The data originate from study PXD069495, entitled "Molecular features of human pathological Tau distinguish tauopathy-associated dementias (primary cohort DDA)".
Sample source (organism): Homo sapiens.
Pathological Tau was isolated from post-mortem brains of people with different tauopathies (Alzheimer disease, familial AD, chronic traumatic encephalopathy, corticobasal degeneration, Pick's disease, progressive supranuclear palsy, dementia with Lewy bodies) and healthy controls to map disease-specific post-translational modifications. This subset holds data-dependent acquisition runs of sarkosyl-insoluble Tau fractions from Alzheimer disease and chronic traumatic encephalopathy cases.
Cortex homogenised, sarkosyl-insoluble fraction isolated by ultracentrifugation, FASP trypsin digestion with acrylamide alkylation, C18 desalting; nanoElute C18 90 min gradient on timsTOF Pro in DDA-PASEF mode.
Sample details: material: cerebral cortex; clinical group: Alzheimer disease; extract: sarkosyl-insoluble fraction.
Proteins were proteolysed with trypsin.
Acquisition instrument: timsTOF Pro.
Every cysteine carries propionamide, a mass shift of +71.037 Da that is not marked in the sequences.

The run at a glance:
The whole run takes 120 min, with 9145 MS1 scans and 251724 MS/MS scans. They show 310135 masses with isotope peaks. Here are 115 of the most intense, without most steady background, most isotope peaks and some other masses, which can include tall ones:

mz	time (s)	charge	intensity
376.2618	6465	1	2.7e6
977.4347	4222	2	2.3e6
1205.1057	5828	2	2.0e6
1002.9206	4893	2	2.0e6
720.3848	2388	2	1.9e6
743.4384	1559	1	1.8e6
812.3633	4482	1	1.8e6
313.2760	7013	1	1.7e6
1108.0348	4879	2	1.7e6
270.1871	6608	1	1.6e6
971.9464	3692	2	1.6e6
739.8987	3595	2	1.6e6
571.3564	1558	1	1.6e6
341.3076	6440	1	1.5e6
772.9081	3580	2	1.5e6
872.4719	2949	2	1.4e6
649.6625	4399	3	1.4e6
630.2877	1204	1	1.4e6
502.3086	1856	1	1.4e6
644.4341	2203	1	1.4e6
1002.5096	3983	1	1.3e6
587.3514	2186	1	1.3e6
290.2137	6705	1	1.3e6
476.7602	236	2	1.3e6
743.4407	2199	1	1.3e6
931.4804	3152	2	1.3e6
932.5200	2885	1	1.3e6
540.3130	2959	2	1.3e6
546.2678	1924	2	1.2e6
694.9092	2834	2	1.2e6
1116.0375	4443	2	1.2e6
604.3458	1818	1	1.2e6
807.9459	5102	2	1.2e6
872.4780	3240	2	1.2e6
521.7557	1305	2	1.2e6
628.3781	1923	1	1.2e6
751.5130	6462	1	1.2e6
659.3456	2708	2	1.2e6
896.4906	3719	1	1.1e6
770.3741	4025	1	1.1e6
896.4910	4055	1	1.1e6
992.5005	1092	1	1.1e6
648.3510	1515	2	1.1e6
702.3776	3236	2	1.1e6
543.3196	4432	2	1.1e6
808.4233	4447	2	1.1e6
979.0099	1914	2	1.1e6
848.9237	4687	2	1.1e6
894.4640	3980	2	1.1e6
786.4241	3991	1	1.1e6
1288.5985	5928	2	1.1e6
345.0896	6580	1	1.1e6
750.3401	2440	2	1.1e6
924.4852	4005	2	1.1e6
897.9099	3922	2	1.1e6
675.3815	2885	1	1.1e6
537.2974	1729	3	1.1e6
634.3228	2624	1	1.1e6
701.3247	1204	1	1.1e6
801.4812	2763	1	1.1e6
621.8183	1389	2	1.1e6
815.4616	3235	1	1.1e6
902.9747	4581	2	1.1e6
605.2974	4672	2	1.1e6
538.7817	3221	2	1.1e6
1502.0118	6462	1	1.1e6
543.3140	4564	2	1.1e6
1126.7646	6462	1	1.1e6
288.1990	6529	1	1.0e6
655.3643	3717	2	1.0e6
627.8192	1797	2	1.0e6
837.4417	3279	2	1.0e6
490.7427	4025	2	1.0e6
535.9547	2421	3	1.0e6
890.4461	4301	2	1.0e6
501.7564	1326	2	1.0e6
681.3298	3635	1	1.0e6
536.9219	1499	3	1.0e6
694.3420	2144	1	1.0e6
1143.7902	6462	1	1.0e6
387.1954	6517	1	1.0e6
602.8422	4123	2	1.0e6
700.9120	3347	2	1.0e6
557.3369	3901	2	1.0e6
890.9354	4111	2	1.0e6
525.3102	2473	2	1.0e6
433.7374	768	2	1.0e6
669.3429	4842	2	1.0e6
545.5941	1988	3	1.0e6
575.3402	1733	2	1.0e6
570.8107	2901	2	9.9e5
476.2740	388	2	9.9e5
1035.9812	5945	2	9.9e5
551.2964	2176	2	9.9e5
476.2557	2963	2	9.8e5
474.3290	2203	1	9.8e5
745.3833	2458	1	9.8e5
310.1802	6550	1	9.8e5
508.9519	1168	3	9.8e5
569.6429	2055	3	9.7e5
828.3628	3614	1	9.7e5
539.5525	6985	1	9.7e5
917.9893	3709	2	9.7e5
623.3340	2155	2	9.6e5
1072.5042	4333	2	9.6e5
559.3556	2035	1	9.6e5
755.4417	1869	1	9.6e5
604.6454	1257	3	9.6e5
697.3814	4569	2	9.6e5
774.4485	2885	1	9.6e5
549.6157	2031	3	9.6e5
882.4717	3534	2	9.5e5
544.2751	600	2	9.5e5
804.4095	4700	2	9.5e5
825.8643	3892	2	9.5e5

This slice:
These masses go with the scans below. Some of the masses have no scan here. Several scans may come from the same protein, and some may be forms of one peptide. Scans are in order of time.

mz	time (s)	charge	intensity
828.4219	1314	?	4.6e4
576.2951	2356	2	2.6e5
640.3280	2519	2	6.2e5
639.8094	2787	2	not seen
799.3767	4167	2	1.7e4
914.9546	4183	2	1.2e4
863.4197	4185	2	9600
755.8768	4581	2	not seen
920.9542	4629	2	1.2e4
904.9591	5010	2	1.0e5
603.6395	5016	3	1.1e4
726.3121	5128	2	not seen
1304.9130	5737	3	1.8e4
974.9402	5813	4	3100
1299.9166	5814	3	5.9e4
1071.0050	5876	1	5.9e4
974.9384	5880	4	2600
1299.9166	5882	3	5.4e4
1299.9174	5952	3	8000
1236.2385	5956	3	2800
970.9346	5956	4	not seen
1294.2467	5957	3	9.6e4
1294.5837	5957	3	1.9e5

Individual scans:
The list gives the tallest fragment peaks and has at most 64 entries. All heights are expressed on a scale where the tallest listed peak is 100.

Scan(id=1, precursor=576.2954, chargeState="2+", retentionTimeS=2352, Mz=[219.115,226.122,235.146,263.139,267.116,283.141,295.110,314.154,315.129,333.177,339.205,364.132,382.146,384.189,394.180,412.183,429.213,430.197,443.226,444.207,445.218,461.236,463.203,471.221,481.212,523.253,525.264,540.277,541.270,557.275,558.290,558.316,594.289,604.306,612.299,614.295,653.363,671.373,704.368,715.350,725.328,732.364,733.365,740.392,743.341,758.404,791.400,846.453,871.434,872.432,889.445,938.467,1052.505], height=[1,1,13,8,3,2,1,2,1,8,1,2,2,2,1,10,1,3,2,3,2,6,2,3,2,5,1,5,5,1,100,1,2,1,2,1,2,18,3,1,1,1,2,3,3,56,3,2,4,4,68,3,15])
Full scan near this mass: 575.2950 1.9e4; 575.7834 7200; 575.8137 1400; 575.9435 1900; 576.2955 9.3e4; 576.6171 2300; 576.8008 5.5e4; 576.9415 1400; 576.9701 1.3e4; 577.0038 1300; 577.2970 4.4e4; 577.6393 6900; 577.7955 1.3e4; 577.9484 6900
Peptide matches:
1. VYMSLPQGEK, 0.99
From: Glutamine synthetase (GLUL, P15104)
Peak identities:
y3 333.177
y4 461.236
y5 558.290
y6 671.373
y7 758.404
y8 889.445
y9 1052.505
b2 263.139
b3 394.180
b4 481.212
y4-H2O 443.226
y4-NH3 444.207
y5-H2O 540.277
y6-H2O 653.363
y7-H2O 740.392
y8-H2O 871.434
b4-H2O 463.203
a2 235.146
int. YM-CO 267.116
int. PQG 283.141
int. YM 295.110
int. QGE 315.129
int. LPQ 339.205
int. YMS-H2O 364.132
int. YMS 382.146
int. PQGE 412.183
y8-H2O 13C 872.432

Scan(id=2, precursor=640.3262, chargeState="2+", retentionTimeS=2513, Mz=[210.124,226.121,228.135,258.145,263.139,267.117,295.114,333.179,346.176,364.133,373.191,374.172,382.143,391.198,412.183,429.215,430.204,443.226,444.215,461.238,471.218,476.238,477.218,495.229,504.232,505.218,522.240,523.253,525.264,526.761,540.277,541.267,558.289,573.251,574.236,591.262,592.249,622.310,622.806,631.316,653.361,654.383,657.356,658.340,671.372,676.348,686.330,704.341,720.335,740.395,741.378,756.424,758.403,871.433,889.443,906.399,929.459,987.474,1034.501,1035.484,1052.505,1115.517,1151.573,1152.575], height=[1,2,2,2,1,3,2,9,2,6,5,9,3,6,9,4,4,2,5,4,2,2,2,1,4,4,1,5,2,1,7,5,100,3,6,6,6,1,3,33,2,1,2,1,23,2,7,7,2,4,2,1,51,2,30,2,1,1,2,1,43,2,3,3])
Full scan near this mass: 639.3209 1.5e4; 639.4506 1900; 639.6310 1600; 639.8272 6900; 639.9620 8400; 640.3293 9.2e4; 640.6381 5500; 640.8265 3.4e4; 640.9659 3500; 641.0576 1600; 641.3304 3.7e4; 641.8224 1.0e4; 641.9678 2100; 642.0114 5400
Compared with scan 1, this peptide measures about 128.06 Da heavier. Shared peaks include that scan's y3, y4, y5, y6, y7, y8 and y9. Shifted by that mass: scan 1's b2 to 391.198 (b3 here), b3 to 522.240 (b4 here).
Peptide matches:
1. QVYMSLPQGEK, 0.99
From: Glutamine synthetase (GLUL, P15104)
Peak identities:
y3 333.179
y4 461.238
y5 558.289
y6 671.372
y7 758.403
y8 889.443
y9 1052.505
y9^2 526.761
y10 1151.573
b2 228.135
b3 391.198
b4 522.240
y2-H2O 258.145
y4-H2O 443.226
y4-NH3 444.215
y5-H2O 540.277
y5-NH3 541.267
y6-H2O 653.361
y7-H2O 740.395
y7-NH3 741.378
y8-H2O 871.433
y9-H2O 1034.501
y9-NH3 1035.484
b2-H2O 210.124
b3-H2O 373.191
b3-NH3 374.172
b4-H2O 504.232
b4-NH3 505.218
b5-H2O 591.262
b5-NH3 592.249
b6-H2O 704.341
b8-H2O 929.459
b9-NH3 987.474
b10-H2O 1115.517
precursor-H2O^2 631.316
int. PQ 226.121
int. VY 263.139
int. YM-CO 267.117
int. YM 295.114
int. YMS-H2O 364.133
int. YMS 382.143
int. PQGE 412.183
int. MSLP 429.215
int. YMSL 495.229
y10 13C 1152.575

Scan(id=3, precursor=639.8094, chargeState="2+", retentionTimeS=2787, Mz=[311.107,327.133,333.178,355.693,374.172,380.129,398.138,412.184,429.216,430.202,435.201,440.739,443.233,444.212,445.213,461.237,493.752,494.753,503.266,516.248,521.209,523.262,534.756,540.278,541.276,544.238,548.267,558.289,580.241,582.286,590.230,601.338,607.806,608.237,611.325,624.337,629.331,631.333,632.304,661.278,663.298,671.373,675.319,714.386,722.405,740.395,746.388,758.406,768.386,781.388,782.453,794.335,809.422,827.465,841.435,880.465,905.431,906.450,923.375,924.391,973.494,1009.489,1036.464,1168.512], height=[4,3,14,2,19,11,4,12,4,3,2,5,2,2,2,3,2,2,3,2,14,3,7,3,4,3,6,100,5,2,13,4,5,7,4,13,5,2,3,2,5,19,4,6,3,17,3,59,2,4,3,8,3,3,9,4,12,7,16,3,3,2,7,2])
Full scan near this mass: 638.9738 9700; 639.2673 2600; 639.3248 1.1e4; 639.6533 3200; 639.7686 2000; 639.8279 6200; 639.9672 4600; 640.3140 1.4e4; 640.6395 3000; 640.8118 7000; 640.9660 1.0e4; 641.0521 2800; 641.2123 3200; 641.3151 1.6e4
Relative to scan 2, the neutral mass is about 1.03 Da lighter. The peaks in common include that scan's y3, y4, y5, y6 and y7. Shifted by that mass: that scan's b4 to 521.209.
Peptide matches:
1. (pyro)-QVYM(ox)SLPQGEK, 0.99
From: Glutamine synthetase (GLUL, P15104)
Peak identities:
y3 333.178
y4 461.237
y5 558.289
y6 671.373
y7 758.406
y9^2 534.756
b3 374.172
b4 521.209
b5 608.237
y4-NH3 444.212
y5-H2O 540.278
y7-H2O 740.395
b5-CH4SO 544.238
b5-H2O 590.230
a5 580.241
precursor-CH4SO^2 607.806
int. YM(ox) 311.107
int. YM(ox)S-H2O 380.129
int. YM(ox)S 398.138
int. PQGE 412.184
int. M(ox)SLP 445.213
Further peaks fit a co-eluting peptide: LMIEMDGTENK/2 at m/z 640.81, with y5 548.267, y6 663.298, y7 794.335, y8 923.375, y9 1036.464

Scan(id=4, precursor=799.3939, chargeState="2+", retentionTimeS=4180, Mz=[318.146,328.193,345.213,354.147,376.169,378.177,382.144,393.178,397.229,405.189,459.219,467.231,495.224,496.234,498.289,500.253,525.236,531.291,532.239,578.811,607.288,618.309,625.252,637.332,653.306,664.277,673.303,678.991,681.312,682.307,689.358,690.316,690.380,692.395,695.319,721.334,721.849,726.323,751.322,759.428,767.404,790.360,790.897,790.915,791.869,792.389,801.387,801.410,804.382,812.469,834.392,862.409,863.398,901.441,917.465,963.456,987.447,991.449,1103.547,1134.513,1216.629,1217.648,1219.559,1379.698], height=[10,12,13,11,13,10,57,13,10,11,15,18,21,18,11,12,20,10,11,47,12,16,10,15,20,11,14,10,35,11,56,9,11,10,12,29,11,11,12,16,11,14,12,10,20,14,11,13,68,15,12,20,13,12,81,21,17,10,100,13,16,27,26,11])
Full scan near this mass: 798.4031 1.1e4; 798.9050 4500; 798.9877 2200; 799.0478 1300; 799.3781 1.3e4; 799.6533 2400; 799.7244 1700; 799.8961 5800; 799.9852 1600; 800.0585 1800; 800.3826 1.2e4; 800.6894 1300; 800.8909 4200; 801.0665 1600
Peptide matches:
1. AM(ox)YIWIDGTGEGLR, 0.99
From: Glutamine synthetase (GLUL, P15104)
Peak identities:
y5 531.291
y7 689.358
y8 804.382
y9 917.465
y10 1103.547
y11 1216.629
y12 1379.698
b3 382.144
b4 495.224
b5 681.312
y3-NH3 328.193
b3-CH4SO 318.146
a3 354.147
a4 467.231

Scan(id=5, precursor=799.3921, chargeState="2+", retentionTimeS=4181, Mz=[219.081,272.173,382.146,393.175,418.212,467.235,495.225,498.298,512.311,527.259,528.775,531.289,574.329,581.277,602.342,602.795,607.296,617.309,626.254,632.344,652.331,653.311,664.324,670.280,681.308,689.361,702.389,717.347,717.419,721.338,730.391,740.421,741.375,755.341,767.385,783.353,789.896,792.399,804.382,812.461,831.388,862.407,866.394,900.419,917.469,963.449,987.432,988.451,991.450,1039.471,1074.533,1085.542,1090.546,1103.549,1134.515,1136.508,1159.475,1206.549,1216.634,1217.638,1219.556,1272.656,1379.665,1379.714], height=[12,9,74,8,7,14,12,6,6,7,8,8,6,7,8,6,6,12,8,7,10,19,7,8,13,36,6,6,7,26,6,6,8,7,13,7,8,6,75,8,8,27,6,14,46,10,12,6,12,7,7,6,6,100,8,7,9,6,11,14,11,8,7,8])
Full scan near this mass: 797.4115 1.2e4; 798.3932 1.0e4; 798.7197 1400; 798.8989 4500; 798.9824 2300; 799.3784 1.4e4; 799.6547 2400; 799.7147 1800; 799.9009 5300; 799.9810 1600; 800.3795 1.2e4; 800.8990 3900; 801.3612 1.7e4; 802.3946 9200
The same precursor as scan 4 and at about the same time. Recurring here: scan 4's b5, y5, y7, y8, y9, y10, y11 and y12.
Peptide matches:
1. AM(ox)YIWIDGTGEGLR, 0.99
From: Glutamine synthetase (GLUL, P15104)
Peak identities:
y5 531.289
y6 632.344
y7 689.361
y8 804.382
y9 917.469
y10 1103.549
y11 1216.634
y12 1379.714
b2 219.081
b3 382.146
b4 495.225
b5 681.308
y10-H2O 1085.542
b5-CH4SO 617.309
b6-CH4SO 730.391
a4 467.235
a5 653.311
precursor-CH4SO^2 767.385
y11 13C 1217.638

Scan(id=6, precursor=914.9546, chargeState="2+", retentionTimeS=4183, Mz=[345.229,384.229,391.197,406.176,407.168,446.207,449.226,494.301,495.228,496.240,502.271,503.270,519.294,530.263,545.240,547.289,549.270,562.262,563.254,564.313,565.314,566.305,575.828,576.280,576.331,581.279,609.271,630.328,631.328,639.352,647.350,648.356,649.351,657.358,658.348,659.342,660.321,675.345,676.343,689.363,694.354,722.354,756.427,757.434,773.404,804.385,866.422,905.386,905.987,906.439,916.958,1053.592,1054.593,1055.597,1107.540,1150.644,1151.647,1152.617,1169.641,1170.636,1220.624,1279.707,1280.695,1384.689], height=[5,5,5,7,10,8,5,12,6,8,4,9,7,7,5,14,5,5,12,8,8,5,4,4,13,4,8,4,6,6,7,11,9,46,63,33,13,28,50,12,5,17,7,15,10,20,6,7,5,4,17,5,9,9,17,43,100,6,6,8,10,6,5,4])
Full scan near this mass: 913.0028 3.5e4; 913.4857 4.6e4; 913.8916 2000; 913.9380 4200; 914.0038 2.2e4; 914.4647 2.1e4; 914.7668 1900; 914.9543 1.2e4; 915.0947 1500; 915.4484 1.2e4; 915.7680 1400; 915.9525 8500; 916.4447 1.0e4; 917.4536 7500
Peptide matches:
1. VQAM(ox)YIW(kyn)IDGTGEGLR, 0.40
From: Glutamine synthetase (GLUL, P15104), if the peptide is right
Peak identities:
y3 345.229
y7 689.363
y8 804.385
y10 1107.540
y11 1220.624
b4 446.207
b5 609.271
b6 722.354
a5 581.279
precursor-NH3^2 906.439

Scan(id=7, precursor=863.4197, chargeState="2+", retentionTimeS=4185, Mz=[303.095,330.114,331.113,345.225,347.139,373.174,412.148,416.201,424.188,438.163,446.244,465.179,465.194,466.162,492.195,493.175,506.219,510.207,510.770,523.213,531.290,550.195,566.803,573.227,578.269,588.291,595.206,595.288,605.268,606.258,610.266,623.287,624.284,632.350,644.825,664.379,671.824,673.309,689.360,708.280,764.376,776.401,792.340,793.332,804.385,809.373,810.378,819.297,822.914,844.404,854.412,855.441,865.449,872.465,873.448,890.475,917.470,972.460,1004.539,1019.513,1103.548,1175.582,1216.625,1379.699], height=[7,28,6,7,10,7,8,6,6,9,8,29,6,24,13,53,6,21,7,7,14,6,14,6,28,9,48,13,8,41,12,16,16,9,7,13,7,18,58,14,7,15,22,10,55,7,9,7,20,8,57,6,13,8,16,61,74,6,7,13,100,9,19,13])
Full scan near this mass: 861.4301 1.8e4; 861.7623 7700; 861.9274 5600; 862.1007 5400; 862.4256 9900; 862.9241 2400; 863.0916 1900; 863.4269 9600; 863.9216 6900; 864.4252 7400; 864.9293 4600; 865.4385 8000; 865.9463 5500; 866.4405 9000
Against scan 4, the neutral mass is about 128.05 Da heavier. Shared peaks include that scan's y5, y7, y8, y9, y10, y11 and y12. Shifted by that mass: that scan's b3 to 510.207 (b4 here), b4 to 623.287 (b5 here), b5 to 809.373 (b6 here).
Peptide matches:
1. QAM(ox)YIWIDGTGEGLR, 0.99
From: Glutamine synthetase (GLUL, P15104)
Peak identities:
y3 345.225
y5 531.290
y7 689.360
y8 804.385
y9 917.470
y10 1103.548
y11 1216.625
y12 1379.699
b3 347.139
b4 510.207
b5 623.287
b6 809.373
b3-NH3 330.114
b4-H2O 492.195
b4-NH3 493.175
b5-NH3 606.258
b6-NH3 792.340
a5 595.288
precursor-H2O^2 854.412
int. M(ox)YI 424.188
int. M(ox)YIW 610.266

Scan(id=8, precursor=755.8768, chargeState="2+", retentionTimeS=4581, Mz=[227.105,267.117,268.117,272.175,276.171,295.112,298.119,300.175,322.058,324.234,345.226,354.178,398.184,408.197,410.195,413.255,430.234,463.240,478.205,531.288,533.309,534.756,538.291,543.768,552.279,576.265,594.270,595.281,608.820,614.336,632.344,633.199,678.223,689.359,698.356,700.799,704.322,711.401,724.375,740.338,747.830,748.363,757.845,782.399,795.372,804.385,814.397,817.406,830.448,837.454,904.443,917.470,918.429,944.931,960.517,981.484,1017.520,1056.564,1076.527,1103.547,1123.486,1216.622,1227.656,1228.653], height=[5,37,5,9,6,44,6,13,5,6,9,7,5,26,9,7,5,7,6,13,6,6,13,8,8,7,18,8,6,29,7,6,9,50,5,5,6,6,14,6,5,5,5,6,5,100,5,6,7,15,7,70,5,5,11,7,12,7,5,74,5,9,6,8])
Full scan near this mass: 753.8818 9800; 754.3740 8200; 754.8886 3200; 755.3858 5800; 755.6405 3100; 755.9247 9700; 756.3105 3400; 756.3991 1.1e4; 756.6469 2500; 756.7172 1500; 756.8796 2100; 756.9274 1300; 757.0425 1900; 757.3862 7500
Relative to scan 5, the neutral mass is about 87.03 Da lighter. Shared peaks include that scan's y5, y6, y7, y8, y9, y10 and y11. Shifted by that mass: scan 5's b3 to 295.112 (b2 here), b4 to 408.197 (b3 here), b5 to 594.270 (b4 here).
Peptide matches:
1. MYIWIDGTGEGLR, 0.99
From: Glutamine synthetase (GLUL, P15104)
Peak identities:
y3 345.226
y5 531.288
y6 632.344
y7 689.359
y8 804.385
y9 917.470
y10 1103.547
y10^2 552.279
y11 1216.622
y11^2 608.820
b2 295.112
b3 408.197
b4 594.270
y10-NH3^2 543.768
b4-H2O 576.265
a2 267.117
int. IWI 413.255

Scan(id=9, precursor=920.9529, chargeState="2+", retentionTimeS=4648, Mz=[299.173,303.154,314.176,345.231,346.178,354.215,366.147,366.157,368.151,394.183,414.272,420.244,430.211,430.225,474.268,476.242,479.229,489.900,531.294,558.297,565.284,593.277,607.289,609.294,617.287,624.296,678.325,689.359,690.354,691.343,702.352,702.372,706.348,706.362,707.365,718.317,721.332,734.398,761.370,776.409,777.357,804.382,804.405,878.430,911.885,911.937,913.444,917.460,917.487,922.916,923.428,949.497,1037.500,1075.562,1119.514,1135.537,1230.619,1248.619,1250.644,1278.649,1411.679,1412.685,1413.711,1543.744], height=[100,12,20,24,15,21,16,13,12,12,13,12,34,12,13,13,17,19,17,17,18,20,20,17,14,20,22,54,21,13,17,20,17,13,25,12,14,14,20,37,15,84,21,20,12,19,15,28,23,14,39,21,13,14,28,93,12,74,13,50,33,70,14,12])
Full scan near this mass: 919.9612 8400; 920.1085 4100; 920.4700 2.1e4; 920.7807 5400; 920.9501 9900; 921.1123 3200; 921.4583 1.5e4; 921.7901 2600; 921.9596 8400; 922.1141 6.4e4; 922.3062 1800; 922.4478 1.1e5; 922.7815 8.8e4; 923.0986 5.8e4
Compared with scan 8, this peptide measures about 330.15 Da heavier. Recurring here: scan 8's y3, y5, y7, y8 and y9.
Peptide matches:
1. VQAMYIW(diox)IDGTGEGLR, 0.90
From: Glutamine synthetase (GLUL, P15104)
Peak identities:
y3 345.231
y4 474.268
y5 531.294
y7 689.359
y8 804.382
y9 917.460
y10 1135.537
y11 1248.619
y12 1411.679
y12^2 706.348
b3 299.173
b4 430.211
b5 593.277
b6 706.362
b8 1037.500
y8-NH3^2 394.183
y11-H2O 1230.619
a5 565.284
precursor-H2O^2 911.937
int. AMY 366.147
int. AMYI 479.229

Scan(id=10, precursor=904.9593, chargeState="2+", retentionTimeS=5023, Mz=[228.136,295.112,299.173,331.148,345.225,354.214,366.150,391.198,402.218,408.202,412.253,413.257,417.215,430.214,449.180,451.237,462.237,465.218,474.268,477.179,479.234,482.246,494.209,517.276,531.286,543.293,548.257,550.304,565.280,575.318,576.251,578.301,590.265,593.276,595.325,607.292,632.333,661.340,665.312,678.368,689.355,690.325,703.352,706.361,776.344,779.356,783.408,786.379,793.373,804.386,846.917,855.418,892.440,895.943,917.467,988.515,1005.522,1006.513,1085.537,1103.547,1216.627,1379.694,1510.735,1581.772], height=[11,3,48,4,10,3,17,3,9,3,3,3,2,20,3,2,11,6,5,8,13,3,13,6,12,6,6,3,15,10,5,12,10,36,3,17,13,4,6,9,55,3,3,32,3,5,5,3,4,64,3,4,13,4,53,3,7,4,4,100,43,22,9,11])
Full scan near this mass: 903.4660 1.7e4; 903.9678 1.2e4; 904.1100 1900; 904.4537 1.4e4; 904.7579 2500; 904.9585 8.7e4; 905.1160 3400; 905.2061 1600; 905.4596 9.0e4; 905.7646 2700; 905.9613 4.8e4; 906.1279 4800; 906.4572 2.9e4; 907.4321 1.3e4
Relative to scan 9, this peptide measures about 31.99 Da lighter. The peaks in common include scan 9's b5, b6, y3, y4, y5, y7, y8 and y9. Moved by the same mass: that scan's b8 to 1005.522, y10 to 1103.547, y11 to 1216.627, y12 to 1379.694.
Peptide matches:
1. VQAMYIWIDGTGEGLR, 0.99
From: Glutamine synthetase (GLUL, P15104)
Peak identities:
y3 345.225
y4 474.268
y5 531.286
y6 632.333
y7 689.355
y8 804.386
y9 917.467
y10 1103.547
y11 1216.627
y12 1379.694
y13 1510.735
y14 1581.772
y15^2 855.418
b2 228.136
b3 299.173
b4 430.214
b5 593.276
b6 706.361
b7 892.440
b8 1005.522
y8-H2O 786.379
y10-H2O 1085.537
y15-NH3^2 846.917
b5-NH3 576.251
a4 402.218
a5 565.280
a6 678.368
precursor-H2O^2 895.943
int. MY 295.112
int. AMY 366.150
int. IWI 413.257
int. AMYI 479.234
int. QAMY 494.209

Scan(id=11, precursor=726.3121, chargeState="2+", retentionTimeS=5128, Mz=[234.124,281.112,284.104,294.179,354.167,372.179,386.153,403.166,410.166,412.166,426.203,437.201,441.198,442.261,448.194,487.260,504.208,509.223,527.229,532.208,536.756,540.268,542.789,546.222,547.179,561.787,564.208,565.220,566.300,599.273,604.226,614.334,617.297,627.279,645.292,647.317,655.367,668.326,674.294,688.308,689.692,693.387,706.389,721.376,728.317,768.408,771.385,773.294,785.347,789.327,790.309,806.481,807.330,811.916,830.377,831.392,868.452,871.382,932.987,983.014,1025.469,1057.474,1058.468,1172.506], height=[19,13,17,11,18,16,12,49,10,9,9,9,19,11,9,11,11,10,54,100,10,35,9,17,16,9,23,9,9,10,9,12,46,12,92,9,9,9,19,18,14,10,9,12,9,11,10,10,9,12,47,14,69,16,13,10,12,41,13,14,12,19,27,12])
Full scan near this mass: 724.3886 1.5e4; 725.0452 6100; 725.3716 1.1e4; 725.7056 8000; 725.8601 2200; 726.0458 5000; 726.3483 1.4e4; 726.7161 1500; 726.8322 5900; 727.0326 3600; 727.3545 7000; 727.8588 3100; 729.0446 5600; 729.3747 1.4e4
Peptide matches:
1. CVEELPEWNFD, 0.99
From: Glutamine synthetase (GLUL, P15104)
Peak identities:
y2 281.112
y6 807.330
b3 403.166
b4 532.208
b5 645.292
b7 871.382
b8 1057.474
y4-NH3 564.208
y6-H2O 789.327
y6-NH3 790.309
b5-H2O 627.279
a5 617.297
int. EEL-H2O 354.167
int. EEL 372.179
int. PEWN 527.229
int. PEWNF 674.294

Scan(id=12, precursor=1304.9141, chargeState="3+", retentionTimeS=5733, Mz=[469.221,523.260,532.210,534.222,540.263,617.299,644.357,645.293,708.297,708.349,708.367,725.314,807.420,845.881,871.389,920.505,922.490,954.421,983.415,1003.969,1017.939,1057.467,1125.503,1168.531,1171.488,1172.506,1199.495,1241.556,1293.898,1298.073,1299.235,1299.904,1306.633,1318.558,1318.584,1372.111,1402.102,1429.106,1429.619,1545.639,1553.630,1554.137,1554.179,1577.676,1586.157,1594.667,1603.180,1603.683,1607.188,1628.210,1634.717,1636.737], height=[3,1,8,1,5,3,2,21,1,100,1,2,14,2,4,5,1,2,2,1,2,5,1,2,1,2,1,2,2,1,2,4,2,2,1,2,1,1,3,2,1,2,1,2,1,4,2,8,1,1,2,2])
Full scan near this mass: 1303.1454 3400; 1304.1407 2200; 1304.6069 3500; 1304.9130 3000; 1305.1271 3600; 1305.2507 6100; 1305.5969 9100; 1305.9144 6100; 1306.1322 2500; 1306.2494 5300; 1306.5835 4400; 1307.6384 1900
Compared with scan 11, this peptide measures about 2461.11 Da heavier. Shared peaks include scan 11's b4, b5, b7 and b8.
Peptide matches:
1. CVEELPEWNFDGSSTLQSEGSNSDM(ox)YLVPAAM(ox)FR, 0.90
From: Glutamine synthetase (GLUL, P15104)
Peak identities:
y3 469.221
y4 540.263
y6 708.349
y7 807.420
y8 920.505
y15^2 845.881
y18^2 1017.939
y21^2 1168.531
y24^2 1298.073
y29^2 1634.717
b4 532.210
b5 645.293
b7 871.389
b8 1057.467
b10 1318.584
b13 1577.676
y6-CH4SO 644.357
a5 617.299
precursor-NH3^3 1299.235
int. M(ox)YLV 523.260

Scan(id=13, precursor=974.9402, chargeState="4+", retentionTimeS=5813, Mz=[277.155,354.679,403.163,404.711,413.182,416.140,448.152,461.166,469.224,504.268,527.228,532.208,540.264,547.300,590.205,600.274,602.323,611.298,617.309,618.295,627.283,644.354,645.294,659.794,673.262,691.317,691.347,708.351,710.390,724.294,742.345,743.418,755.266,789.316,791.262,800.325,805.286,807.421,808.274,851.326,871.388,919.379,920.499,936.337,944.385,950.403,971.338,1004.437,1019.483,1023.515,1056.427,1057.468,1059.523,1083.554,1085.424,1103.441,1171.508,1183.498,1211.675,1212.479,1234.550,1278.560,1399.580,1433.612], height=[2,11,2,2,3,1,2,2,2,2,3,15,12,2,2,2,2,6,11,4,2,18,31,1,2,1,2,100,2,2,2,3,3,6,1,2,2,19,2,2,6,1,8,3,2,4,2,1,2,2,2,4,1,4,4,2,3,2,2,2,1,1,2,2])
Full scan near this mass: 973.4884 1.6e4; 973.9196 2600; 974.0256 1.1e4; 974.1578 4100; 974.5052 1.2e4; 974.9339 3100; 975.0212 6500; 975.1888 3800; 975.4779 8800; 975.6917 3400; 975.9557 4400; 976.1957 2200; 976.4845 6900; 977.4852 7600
Relative to scan 12, this peptide measures about 15.99 Da lighter. The peaks in common include scan 12's b5, b7, b8, y3, y4, y6, y7 and y8.
Peptide matches:
1. CVEELPEWNFDGSSTLQSEGSNSDMYLVPAAM(ox)FR, 0.90
From: Glutamine synthetase (GLUL, P15104)
Peak identities:
y3 469.224
y4 540.264
y5 611.298
y6 708.351
y6^2 354.679
y7 807.421
y8 920.499
b3 403.163
b4 532.208
b5 645.294
b6 742.345
b7 871.388
b8 1057.468
b9 1171.508
b11 1433.612
y5-CH4SO 547.300
y6-CH4SO 644.354
y6-NH3 691.317
y7-CH4SO 743.418
b5-H2O 627.283
int. YL 277.155
int. PEW 413.182
int. NSDM 448.152
int. PEWN 527.228
int. PEWNFD 789.316

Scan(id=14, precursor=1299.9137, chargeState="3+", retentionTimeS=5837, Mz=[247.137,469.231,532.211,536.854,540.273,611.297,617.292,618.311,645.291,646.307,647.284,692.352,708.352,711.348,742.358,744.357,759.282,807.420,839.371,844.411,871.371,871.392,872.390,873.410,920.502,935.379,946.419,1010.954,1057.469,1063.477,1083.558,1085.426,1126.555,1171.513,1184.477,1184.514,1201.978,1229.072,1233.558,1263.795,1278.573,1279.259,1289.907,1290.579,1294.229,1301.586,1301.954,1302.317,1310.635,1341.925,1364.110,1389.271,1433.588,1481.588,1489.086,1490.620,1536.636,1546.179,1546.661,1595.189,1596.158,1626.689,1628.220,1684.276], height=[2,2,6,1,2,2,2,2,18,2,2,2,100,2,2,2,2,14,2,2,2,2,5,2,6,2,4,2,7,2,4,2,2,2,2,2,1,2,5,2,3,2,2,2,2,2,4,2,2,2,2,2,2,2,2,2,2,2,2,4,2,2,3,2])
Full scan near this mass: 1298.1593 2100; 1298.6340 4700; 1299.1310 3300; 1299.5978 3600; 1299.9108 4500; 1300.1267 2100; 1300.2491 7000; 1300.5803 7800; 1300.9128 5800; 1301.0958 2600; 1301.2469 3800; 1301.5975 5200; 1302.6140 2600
Peptide matches:
1. CVEELPEWNFDGSSTLQSEGSNSDMYLVPAAM(ox)FR at M+1, 0.40
2. CVEELPEWNFDGSSTLQSEGSN(deam)SDMYLVPAAM(ox)FR, 0.35
3. CVEELPEWNFDGSSTLQ(deam)SEGSNSDMYLVPAAM(ox)FR, 0.05
From: Glutamine synthetase (GLUL, P15104), if the peptide is right
Peak identities for the leading candidate:
y3 469.231
y5 611.297
y6 708.352
y7 807.420
y8 920.502
y9 1083.558
y29^2 1626.689
b4 532.211
b5 645.291
b6 742.358
b7 871.392
b8 1057.469
b9 1171.513
b11 1433.588
b12 1490.620
b7 13C 872.390

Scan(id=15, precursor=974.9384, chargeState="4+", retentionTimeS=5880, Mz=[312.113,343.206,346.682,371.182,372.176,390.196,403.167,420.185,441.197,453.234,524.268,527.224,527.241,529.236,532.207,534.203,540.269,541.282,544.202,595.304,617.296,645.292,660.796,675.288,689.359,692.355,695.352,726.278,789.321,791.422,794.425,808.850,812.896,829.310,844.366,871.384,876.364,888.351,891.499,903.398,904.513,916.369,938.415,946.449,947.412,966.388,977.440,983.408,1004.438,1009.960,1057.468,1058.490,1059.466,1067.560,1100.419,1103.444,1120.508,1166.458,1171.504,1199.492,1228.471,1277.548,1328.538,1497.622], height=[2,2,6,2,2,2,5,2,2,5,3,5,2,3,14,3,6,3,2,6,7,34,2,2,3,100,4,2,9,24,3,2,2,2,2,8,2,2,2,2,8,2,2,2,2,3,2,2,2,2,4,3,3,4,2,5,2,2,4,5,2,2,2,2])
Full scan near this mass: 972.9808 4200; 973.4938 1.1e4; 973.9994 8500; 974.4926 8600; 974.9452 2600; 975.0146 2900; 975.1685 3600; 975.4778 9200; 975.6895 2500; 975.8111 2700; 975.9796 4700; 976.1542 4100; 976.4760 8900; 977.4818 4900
Same precursor as scan 13. A modification may sit on another residue here, which would move the fragments between the two sites. Recurring here: scan 13's b3, b4, b5, b7, b8 and b9.
Peptide matches:
1. CVEELPEWNFDGSSTLQSEGSNSDM(ox)YLVPAAMFR, 0.90
From: Glutamine synthetase (GLUL, P15104)
Peak identities:
y3 453.234
y4 524.268
y5 595.304
y6 692.355
y6^2 346.682
y7 791.422
y8 904.513
y9 1067.560
y18^2 1009.960
b3 403.167
b4 532.207
b5 645.292
b7 871.384
b8 1057.468
b9 1171.504
a5 617.296
int. EEL 372.176
int. PEWN 527.224
int. PEWNFD 789.321

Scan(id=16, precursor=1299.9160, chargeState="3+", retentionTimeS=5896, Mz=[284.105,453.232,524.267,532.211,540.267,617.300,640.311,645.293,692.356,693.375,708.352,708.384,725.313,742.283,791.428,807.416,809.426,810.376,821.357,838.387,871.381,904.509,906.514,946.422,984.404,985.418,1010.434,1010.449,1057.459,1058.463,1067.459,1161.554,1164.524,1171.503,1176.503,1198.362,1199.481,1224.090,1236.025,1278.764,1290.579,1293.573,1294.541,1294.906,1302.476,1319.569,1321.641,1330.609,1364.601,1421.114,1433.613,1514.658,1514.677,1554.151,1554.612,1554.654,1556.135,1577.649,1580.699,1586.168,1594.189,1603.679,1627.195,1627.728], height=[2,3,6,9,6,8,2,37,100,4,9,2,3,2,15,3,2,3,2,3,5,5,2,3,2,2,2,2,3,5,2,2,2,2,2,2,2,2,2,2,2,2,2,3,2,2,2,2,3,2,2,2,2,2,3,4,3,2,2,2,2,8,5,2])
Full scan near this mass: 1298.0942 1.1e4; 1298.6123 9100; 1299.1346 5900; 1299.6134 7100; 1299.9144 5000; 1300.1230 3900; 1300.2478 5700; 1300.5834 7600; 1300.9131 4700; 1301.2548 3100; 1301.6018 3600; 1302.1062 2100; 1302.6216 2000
Against scan 13, this peptide measures about 0.99 Da heavier. Recurring here: scan 13's b4, b5, b7, b8, b9 and b11.
Peptide matches:
1. CVEELPEWNFDGSSTLQSEGSN(deam)SDM(ox)YLVPAAMFR, 0.70
2. CVEELPEWNFDGSSTLQ(deam)SEGSNSDM(ox)YLVPAAMFR, 0.05
Positional isomers that this scan does not fully resolve.
From: Glutamine synthetase (GLUL, P15104), if the peptide is right
Peak identities for the leading candidate:
y3 453.232
y4 524.267
y6 692.356
y7 791.428
y8 904.509
y15^2 838.387
y17^2 946.422
y18^2 1010.449
y24^2 1290.579
y26^2 1421.114
y29^2 1627.195
b4 532.211
b5 645.293
b7 871.381
b8 1057.459
b9 1171.503
b11 1433.613
b13 1577.649
y13-NH3 1514.658
y19-NH3^2 1058.463
a5 617.300

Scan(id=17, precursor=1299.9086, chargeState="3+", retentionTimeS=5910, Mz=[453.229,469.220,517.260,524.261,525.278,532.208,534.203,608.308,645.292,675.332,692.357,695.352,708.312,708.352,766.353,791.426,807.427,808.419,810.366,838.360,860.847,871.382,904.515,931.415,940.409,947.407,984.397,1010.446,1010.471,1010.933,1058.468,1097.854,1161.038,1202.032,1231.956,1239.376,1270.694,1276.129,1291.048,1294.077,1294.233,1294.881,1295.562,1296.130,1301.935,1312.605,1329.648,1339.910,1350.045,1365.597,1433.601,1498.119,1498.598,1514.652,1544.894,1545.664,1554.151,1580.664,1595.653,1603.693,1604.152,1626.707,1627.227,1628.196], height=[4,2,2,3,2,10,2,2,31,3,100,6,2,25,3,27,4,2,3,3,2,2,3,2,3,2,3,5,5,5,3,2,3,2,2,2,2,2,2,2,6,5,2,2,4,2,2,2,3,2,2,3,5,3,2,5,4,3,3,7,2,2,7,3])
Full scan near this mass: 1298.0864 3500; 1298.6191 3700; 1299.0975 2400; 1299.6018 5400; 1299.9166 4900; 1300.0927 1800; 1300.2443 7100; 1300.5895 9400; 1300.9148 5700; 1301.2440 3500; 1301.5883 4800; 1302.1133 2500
Compared with scan 13, this peptide measures about 0.97 Da heavier. Recurring here: that scan's b4, b5, b7 and b11.
Peptide matches:
1. CVEELPEWNFDGSSTLQSEGSN(deam)SDM(ox)YLVPAAMFR, 0.70
2. CVEELPEWNFDGSSTLQ(deam)SEGSNSDM(ox)YLVPAAMFR, 0.05
Positional isomers that this scan does not fully resolve.
From: Glutamine synthetase (GLUL, P15104), if the peptide is right
Peak identities for the leading candidate:
y3 453.229
y4 524.261
y6 692.357
y7 791.426
y8 904.515
y11 1329.648
y13^2 766.353
y15^2 838.360
y18^2 1010.446
y21^2 1161.038
y29^2 1627.227
b4 532.208
b5 645.292
b7 871.382
b11 1433.601
y6-NH3 675.332
y11-NH3 1312.605
y13-NH3 1514.652
y19-NH3^2 1058.468
precursor-NH3^3 1294.233

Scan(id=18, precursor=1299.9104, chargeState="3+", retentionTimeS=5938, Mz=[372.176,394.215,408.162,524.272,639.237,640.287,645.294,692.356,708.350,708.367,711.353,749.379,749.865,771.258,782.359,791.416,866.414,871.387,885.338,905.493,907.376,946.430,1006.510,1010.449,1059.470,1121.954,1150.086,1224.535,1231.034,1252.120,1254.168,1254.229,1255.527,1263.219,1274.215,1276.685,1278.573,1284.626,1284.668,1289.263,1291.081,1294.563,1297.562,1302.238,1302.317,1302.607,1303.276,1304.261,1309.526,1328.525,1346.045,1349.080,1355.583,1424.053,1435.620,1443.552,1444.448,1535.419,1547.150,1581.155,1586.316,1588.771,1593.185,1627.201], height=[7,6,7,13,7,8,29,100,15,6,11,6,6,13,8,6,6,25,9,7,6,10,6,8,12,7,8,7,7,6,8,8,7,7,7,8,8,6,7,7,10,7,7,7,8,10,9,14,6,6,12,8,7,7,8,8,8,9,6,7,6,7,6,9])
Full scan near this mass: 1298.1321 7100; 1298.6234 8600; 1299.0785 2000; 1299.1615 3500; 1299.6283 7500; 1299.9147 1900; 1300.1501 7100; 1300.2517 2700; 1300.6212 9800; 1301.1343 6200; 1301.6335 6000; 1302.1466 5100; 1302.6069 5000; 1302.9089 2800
Peptide matches:
1. CVEELPEWNFDGSSTLQSEGSN(deam)SDM(ox)YLVPAAMFR, 0.20
2. CVEELPEWN(deam)FDGSSTLQSEGSNSDM(ox)YLVPAAMFR, 0.10
3. CVEELPEWNFDGSSTLQSEGSNSDM(ox)YLVPAAMFR at M+1, 0.10
From: Glutamine synthetase (GLUL, P15104), if the peptide is right
Peak identities for the leading candidate:
y4 524.272
y6 692.356
y7 791.416
y17^2 946.430
y18^2 1010.449
y29^2 1627.201
b5 645.294
b7 871.387
y23-NH3^2 1224.535
y25-NH3^2 1355.583
precursor-CH4SO^3 1278.573
int. EEL 372.176

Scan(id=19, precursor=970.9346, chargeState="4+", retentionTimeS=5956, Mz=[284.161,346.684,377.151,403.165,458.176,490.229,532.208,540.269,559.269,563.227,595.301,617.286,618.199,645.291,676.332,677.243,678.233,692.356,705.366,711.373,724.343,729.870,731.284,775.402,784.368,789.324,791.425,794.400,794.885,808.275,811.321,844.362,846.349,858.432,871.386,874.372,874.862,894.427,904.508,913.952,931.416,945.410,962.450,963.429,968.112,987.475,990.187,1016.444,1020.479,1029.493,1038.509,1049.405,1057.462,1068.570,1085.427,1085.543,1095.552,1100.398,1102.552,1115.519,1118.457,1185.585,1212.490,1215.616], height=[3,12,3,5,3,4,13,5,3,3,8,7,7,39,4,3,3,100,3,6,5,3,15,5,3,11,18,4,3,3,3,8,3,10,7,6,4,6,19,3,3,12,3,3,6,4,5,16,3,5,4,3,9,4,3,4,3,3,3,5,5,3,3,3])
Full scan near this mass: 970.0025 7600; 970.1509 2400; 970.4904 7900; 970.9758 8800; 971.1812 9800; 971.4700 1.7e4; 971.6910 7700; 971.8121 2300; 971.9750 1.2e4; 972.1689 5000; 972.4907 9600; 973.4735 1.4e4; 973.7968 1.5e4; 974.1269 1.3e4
Against scan 15, this peptide measures about 16.02 Da lighter. Recurring here: scan 15's b5, b7, b8, y5, y6, y6^2, y7 and y8.
Peptide matches:
1. CVEELPEWNFDGSSTLQSEGSNSDMYLVPAAMFR, 0.90
From: Glutamine synthetase (GLUL, P15104)
Peak identities:
y5 595.301
y6 692.356
y6^2 346.684
y7 791.425
y8 904.508
b3 403.165
b4 532.208
b5 645.291
b7 871.386
b8 1057.462
int. WNFD 563.227
int. PEWNFD 789.324

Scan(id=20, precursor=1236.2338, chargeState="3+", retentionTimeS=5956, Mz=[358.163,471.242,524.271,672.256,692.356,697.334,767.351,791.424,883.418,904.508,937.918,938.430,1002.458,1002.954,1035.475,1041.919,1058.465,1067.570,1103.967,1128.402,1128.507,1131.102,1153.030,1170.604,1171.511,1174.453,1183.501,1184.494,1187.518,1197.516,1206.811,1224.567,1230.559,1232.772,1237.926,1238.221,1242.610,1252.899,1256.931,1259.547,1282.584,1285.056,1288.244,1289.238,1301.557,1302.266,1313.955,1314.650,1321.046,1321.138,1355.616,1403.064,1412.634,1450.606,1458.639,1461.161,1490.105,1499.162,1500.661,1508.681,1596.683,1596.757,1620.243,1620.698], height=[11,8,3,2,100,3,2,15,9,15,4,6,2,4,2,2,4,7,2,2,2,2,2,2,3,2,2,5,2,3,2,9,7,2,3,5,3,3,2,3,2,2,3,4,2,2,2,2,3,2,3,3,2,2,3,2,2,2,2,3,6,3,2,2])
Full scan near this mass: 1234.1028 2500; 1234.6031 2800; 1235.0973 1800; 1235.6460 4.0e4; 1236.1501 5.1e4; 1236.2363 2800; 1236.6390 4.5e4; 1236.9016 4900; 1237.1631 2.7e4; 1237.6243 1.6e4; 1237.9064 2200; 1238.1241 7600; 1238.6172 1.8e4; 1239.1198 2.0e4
Against scan 19, the neutral mass is about 174.03 Da lighter. Shared peaks include scan 19's y6, y7 and y8. Shifted by that mass: that scan's b8 to 883.418 (b7 here).
Peptide matches:
1. VEELPEWNFDGSSTLQSEGSNSDMYLVPAAMFR, 0.90
From: Glutamine synthetase (GLUL, P15104)
Peak identities:
y4 524.271
y6 692.356
y7 791.424
y8 904.508
y9 1067.570
y17^2 937.918
y23^2 1224.567
y25^2 1355.616
y26^2 1412.634
b3 358.163
b4 471.242
b6 697.334
b7 883.418
b10 1259.547
y22-NH3^2 1187.518
precursor-NH3^3 1230.559

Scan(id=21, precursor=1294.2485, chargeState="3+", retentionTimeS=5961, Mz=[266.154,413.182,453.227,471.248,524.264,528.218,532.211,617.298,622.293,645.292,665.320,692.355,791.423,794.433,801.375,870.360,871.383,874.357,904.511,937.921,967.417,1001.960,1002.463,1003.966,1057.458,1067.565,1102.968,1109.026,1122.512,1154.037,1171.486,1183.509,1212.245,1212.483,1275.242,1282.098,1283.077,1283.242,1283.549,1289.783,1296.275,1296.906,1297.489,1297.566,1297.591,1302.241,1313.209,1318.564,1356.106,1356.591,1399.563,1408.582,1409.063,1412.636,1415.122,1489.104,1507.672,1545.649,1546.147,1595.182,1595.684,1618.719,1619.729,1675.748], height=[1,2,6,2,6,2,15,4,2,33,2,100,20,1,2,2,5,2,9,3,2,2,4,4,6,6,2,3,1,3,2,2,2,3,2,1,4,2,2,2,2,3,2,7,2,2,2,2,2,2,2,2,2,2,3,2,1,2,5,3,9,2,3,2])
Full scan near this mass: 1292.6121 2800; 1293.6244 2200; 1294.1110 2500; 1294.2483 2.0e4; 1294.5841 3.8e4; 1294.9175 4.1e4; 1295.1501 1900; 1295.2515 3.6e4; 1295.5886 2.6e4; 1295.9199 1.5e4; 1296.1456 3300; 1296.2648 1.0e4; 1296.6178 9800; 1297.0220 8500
The same neutral mass as scan 19, in a different charge state and at about the same time. Shared peaks include scan 19's b4, b5, b7, b8, y6, y7 and y8.
Peptide matches:
1. CVEELPEWNFDGSSTLQSEGSNSDMYLVPAAMFR, 0.90
From: Glutamine synthetase (GLUL, P15104)
Peak identities:
y3 453.227
y4 524.264
y6 692.355
y7 791.423
y8 904.511
y9 1067.565
y14^2 801.375
y17^2 937.921
y18^2 1001.960
y20^2 1109.026
y24^2 1282.098
y26^2 1412.636
y29^2 1618.719
b4 532.211
b5 645.292
b7 871.383
b8 1057.458
b9 1171.486
b10 1318.564
a5 617.298
int. PEW 413.182
int. VEEL 471.248
y18^2 13C 1002.463

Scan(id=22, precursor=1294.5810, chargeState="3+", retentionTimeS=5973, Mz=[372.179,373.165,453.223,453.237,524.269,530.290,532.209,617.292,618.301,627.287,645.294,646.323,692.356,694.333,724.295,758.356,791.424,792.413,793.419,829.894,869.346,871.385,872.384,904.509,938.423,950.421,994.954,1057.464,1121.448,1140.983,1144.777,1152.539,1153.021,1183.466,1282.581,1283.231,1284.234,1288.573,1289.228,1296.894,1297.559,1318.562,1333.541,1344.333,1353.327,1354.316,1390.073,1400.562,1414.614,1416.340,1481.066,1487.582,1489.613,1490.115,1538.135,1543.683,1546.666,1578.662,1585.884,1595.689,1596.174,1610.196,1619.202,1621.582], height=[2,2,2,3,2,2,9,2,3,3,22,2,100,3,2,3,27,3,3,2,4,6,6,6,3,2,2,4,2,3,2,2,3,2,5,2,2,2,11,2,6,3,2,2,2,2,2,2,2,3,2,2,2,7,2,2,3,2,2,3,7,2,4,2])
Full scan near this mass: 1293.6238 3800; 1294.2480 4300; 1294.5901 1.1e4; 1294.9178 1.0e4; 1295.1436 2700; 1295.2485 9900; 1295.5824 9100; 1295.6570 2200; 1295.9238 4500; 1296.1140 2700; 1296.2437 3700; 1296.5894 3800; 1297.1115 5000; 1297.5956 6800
Peptide matches:
1. CVEELPEWNFDGSSTLQSEGSN(deam)SDMYLVPAAMFR, 0.30
2. CVEELPEWN(deam)FDGSSTLQSEGSNSDMYLVPAAMFR, 0.15
3. CVEELPEWNFDGSSTLQSEGSNSDMYLVPAAMFR at M+1, 0.15
4. CVEELPEWNFDGSSTLQ(deam)SEGSNSDMYLVPAAMFR, 0.10
From: Glutamine synthetase (GLUL, P15104), if the peptide is right
Peak identities for the leading candidate:
y3 453.223
y4 524.269
y6 692.356
y7 791.424
y8 904.509
y13^2 758.356
y17^2 938.423
y21^2 1153.021
y24^2 1282.581
y29^2 1619.202
b4 532.209
b5 645.294
b7 871.385
b8 1057.464
b10 1318.562
y29-H2O^2 1610.196
b5-H2O 627.287
precursor-H2O^3 1288.573
int. EEL 372.179
b7 13C 872.384

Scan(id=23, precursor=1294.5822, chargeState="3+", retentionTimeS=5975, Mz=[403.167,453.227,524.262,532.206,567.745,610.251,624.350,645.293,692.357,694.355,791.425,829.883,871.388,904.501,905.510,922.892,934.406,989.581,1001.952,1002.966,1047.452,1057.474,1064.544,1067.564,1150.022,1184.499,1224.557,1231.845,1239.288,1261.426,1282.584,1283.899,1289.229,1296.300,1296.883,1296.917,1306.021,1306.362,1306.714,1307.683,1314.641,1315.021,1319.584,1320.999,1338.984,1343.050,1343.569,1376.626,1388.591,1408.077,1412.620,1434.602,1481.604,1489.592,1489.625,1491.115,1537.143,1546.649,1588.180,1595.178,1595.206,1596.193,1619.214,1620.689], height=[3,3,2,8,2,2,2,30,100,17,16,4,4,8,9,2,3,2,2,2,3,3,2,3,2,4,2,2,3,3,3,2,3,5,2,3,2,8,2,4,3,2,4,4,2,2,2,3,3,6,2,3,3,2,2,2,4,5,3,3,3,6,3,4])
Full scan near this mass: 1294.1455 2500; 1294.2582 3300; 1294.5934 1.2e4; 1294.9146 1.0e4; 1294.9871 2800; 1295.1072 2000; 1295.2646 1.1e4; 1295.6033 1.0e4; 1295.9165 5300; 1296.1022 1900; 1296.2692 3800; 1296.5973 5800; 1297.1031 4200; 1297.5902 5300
Against scan 21, the neutral mass is about 1.00 Da heavier. Shared peaks include scan 21's b8, y3, y4, y6, y7, y8, y9 and y18^2. Shifted by that mass, divided by the ion's charge: that scan's b10 to 1319.584, y29^2 to 1619.214.
Peptide matches:
1. CVEELPEWN(deam)FDGSSTLQSEGSNSDMYLVPAAMFR, 0.70
2. CVEELPEWNFDGSSTLQSEGSNSDMYLVPAAMFR at M+1, 0.10
Either deamidation, or the instrument picked a heavier isotope.
From: Glutamine synthetase (GLUL, P15104), if the peptide is right
Peak identities for the leading candidate:
y3 453.227
y4 524.262
y6 692.357
y7 791.425
y8 904.501
y9 1067.564
y15^2 829.883
y18^2 1001.952
y23^2 1224.557
y29^2 1619.214
b3 403.167
b4 532.206
b5 645.293
b7 871.388
b8 1057.474
b10 1319.584
b11 1434.602
y8 13C 905.510

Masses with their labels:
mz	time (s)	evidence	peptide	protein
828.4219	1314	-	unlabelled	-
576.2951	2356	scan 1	VYMSLPQGEK	GLUL
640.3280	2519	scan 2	QVYMSLPQGEK	GLUL
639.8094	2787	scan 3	(pyro)-QVYM(ox)SLPQGEK	GLUL
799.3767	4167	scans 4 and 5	AM(ox)YIWIDGTGEGLR	GLUL
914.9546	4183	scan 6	VQAM(ox)YIW(kyn)IDGTGEGLR (only a guess)	GLUL, if the peptide is right
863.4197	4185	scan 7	QAM(ox)YIWIDGTGEGLR	GLUL
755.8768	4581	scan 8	MYIWIDGTGEGLR	GLUL
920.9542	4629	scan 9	VQAMYIW(diox)IDGTGEGLR	GLUL
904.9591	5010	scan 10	VQAMYIWIDGTGEGLR	GLUL
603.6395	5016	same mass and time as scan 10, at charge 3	VQAMYIWIDGTGEGLR	GLUL
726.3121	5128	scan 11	CVEELPEWNFD	GLUL
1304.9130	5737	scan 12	CVEELPEWNFDGSSTLQSEGSNSDM(ox)YLVPAAM(ox)FR	GLUL
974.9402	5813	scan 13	CVEELPEWNFDGSSTLQSEGSNSDMYLVPAAM(ox)FR	GLUL
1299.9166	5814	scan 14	CVEELPEWNFDGSSTLQSEGSNSDMYLVPAAM(ox)FR at M+1 (only a guess)	GLUL, if the peptide is right
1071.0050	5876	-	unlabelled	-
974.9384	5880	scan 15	CVEELPEWNFDGSSTLQSEGSNSDM(ox)YLVPAAMFR	GLUL
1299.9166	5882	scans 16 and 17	CVEELPEWNFDGSSTLQSEGSN(deam)SDM(ox)YLVPAAMFR (uncertain)	GLUL, if the peptide is right
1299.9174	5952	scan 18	CVEELPEWNFDGSSTLQSEGSN(deam)SDM(ox)YLVPAAMFR (only a guess)	GLUL, if the peptide is right
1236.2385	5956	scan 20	VEELPEWNFDGSSTLQSEGSNSDMYLVPAAMFR	GLUL
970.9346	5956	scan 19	CVEELPEWNFDGSSTLQSEGSNSDMYLVPAAMFR	GLUL
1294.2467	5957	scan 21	CVEELPEWNFDGSSTLQSEGSNSDMYLVPAAMFR	GLUL
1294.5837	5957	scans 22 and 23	CVEELPEWN(deam)FDGSSTLQSEGSNSDMYLVPAAMFR (uncertain)	GLUL, if the peptide is right

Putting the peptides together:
- Scans 1, 2, 3, 4, 5, 7, 8, 9, 10, 11, 12, 13, 15, 19, 20 and 21: 9 peptides of Glutamine synthetase (GLUL, P15104). These scans cover residues 15-41 and 53-86 of its 373 residues. Scans 6, 14, 16, 17, 18, 22 and 23 may belong here too.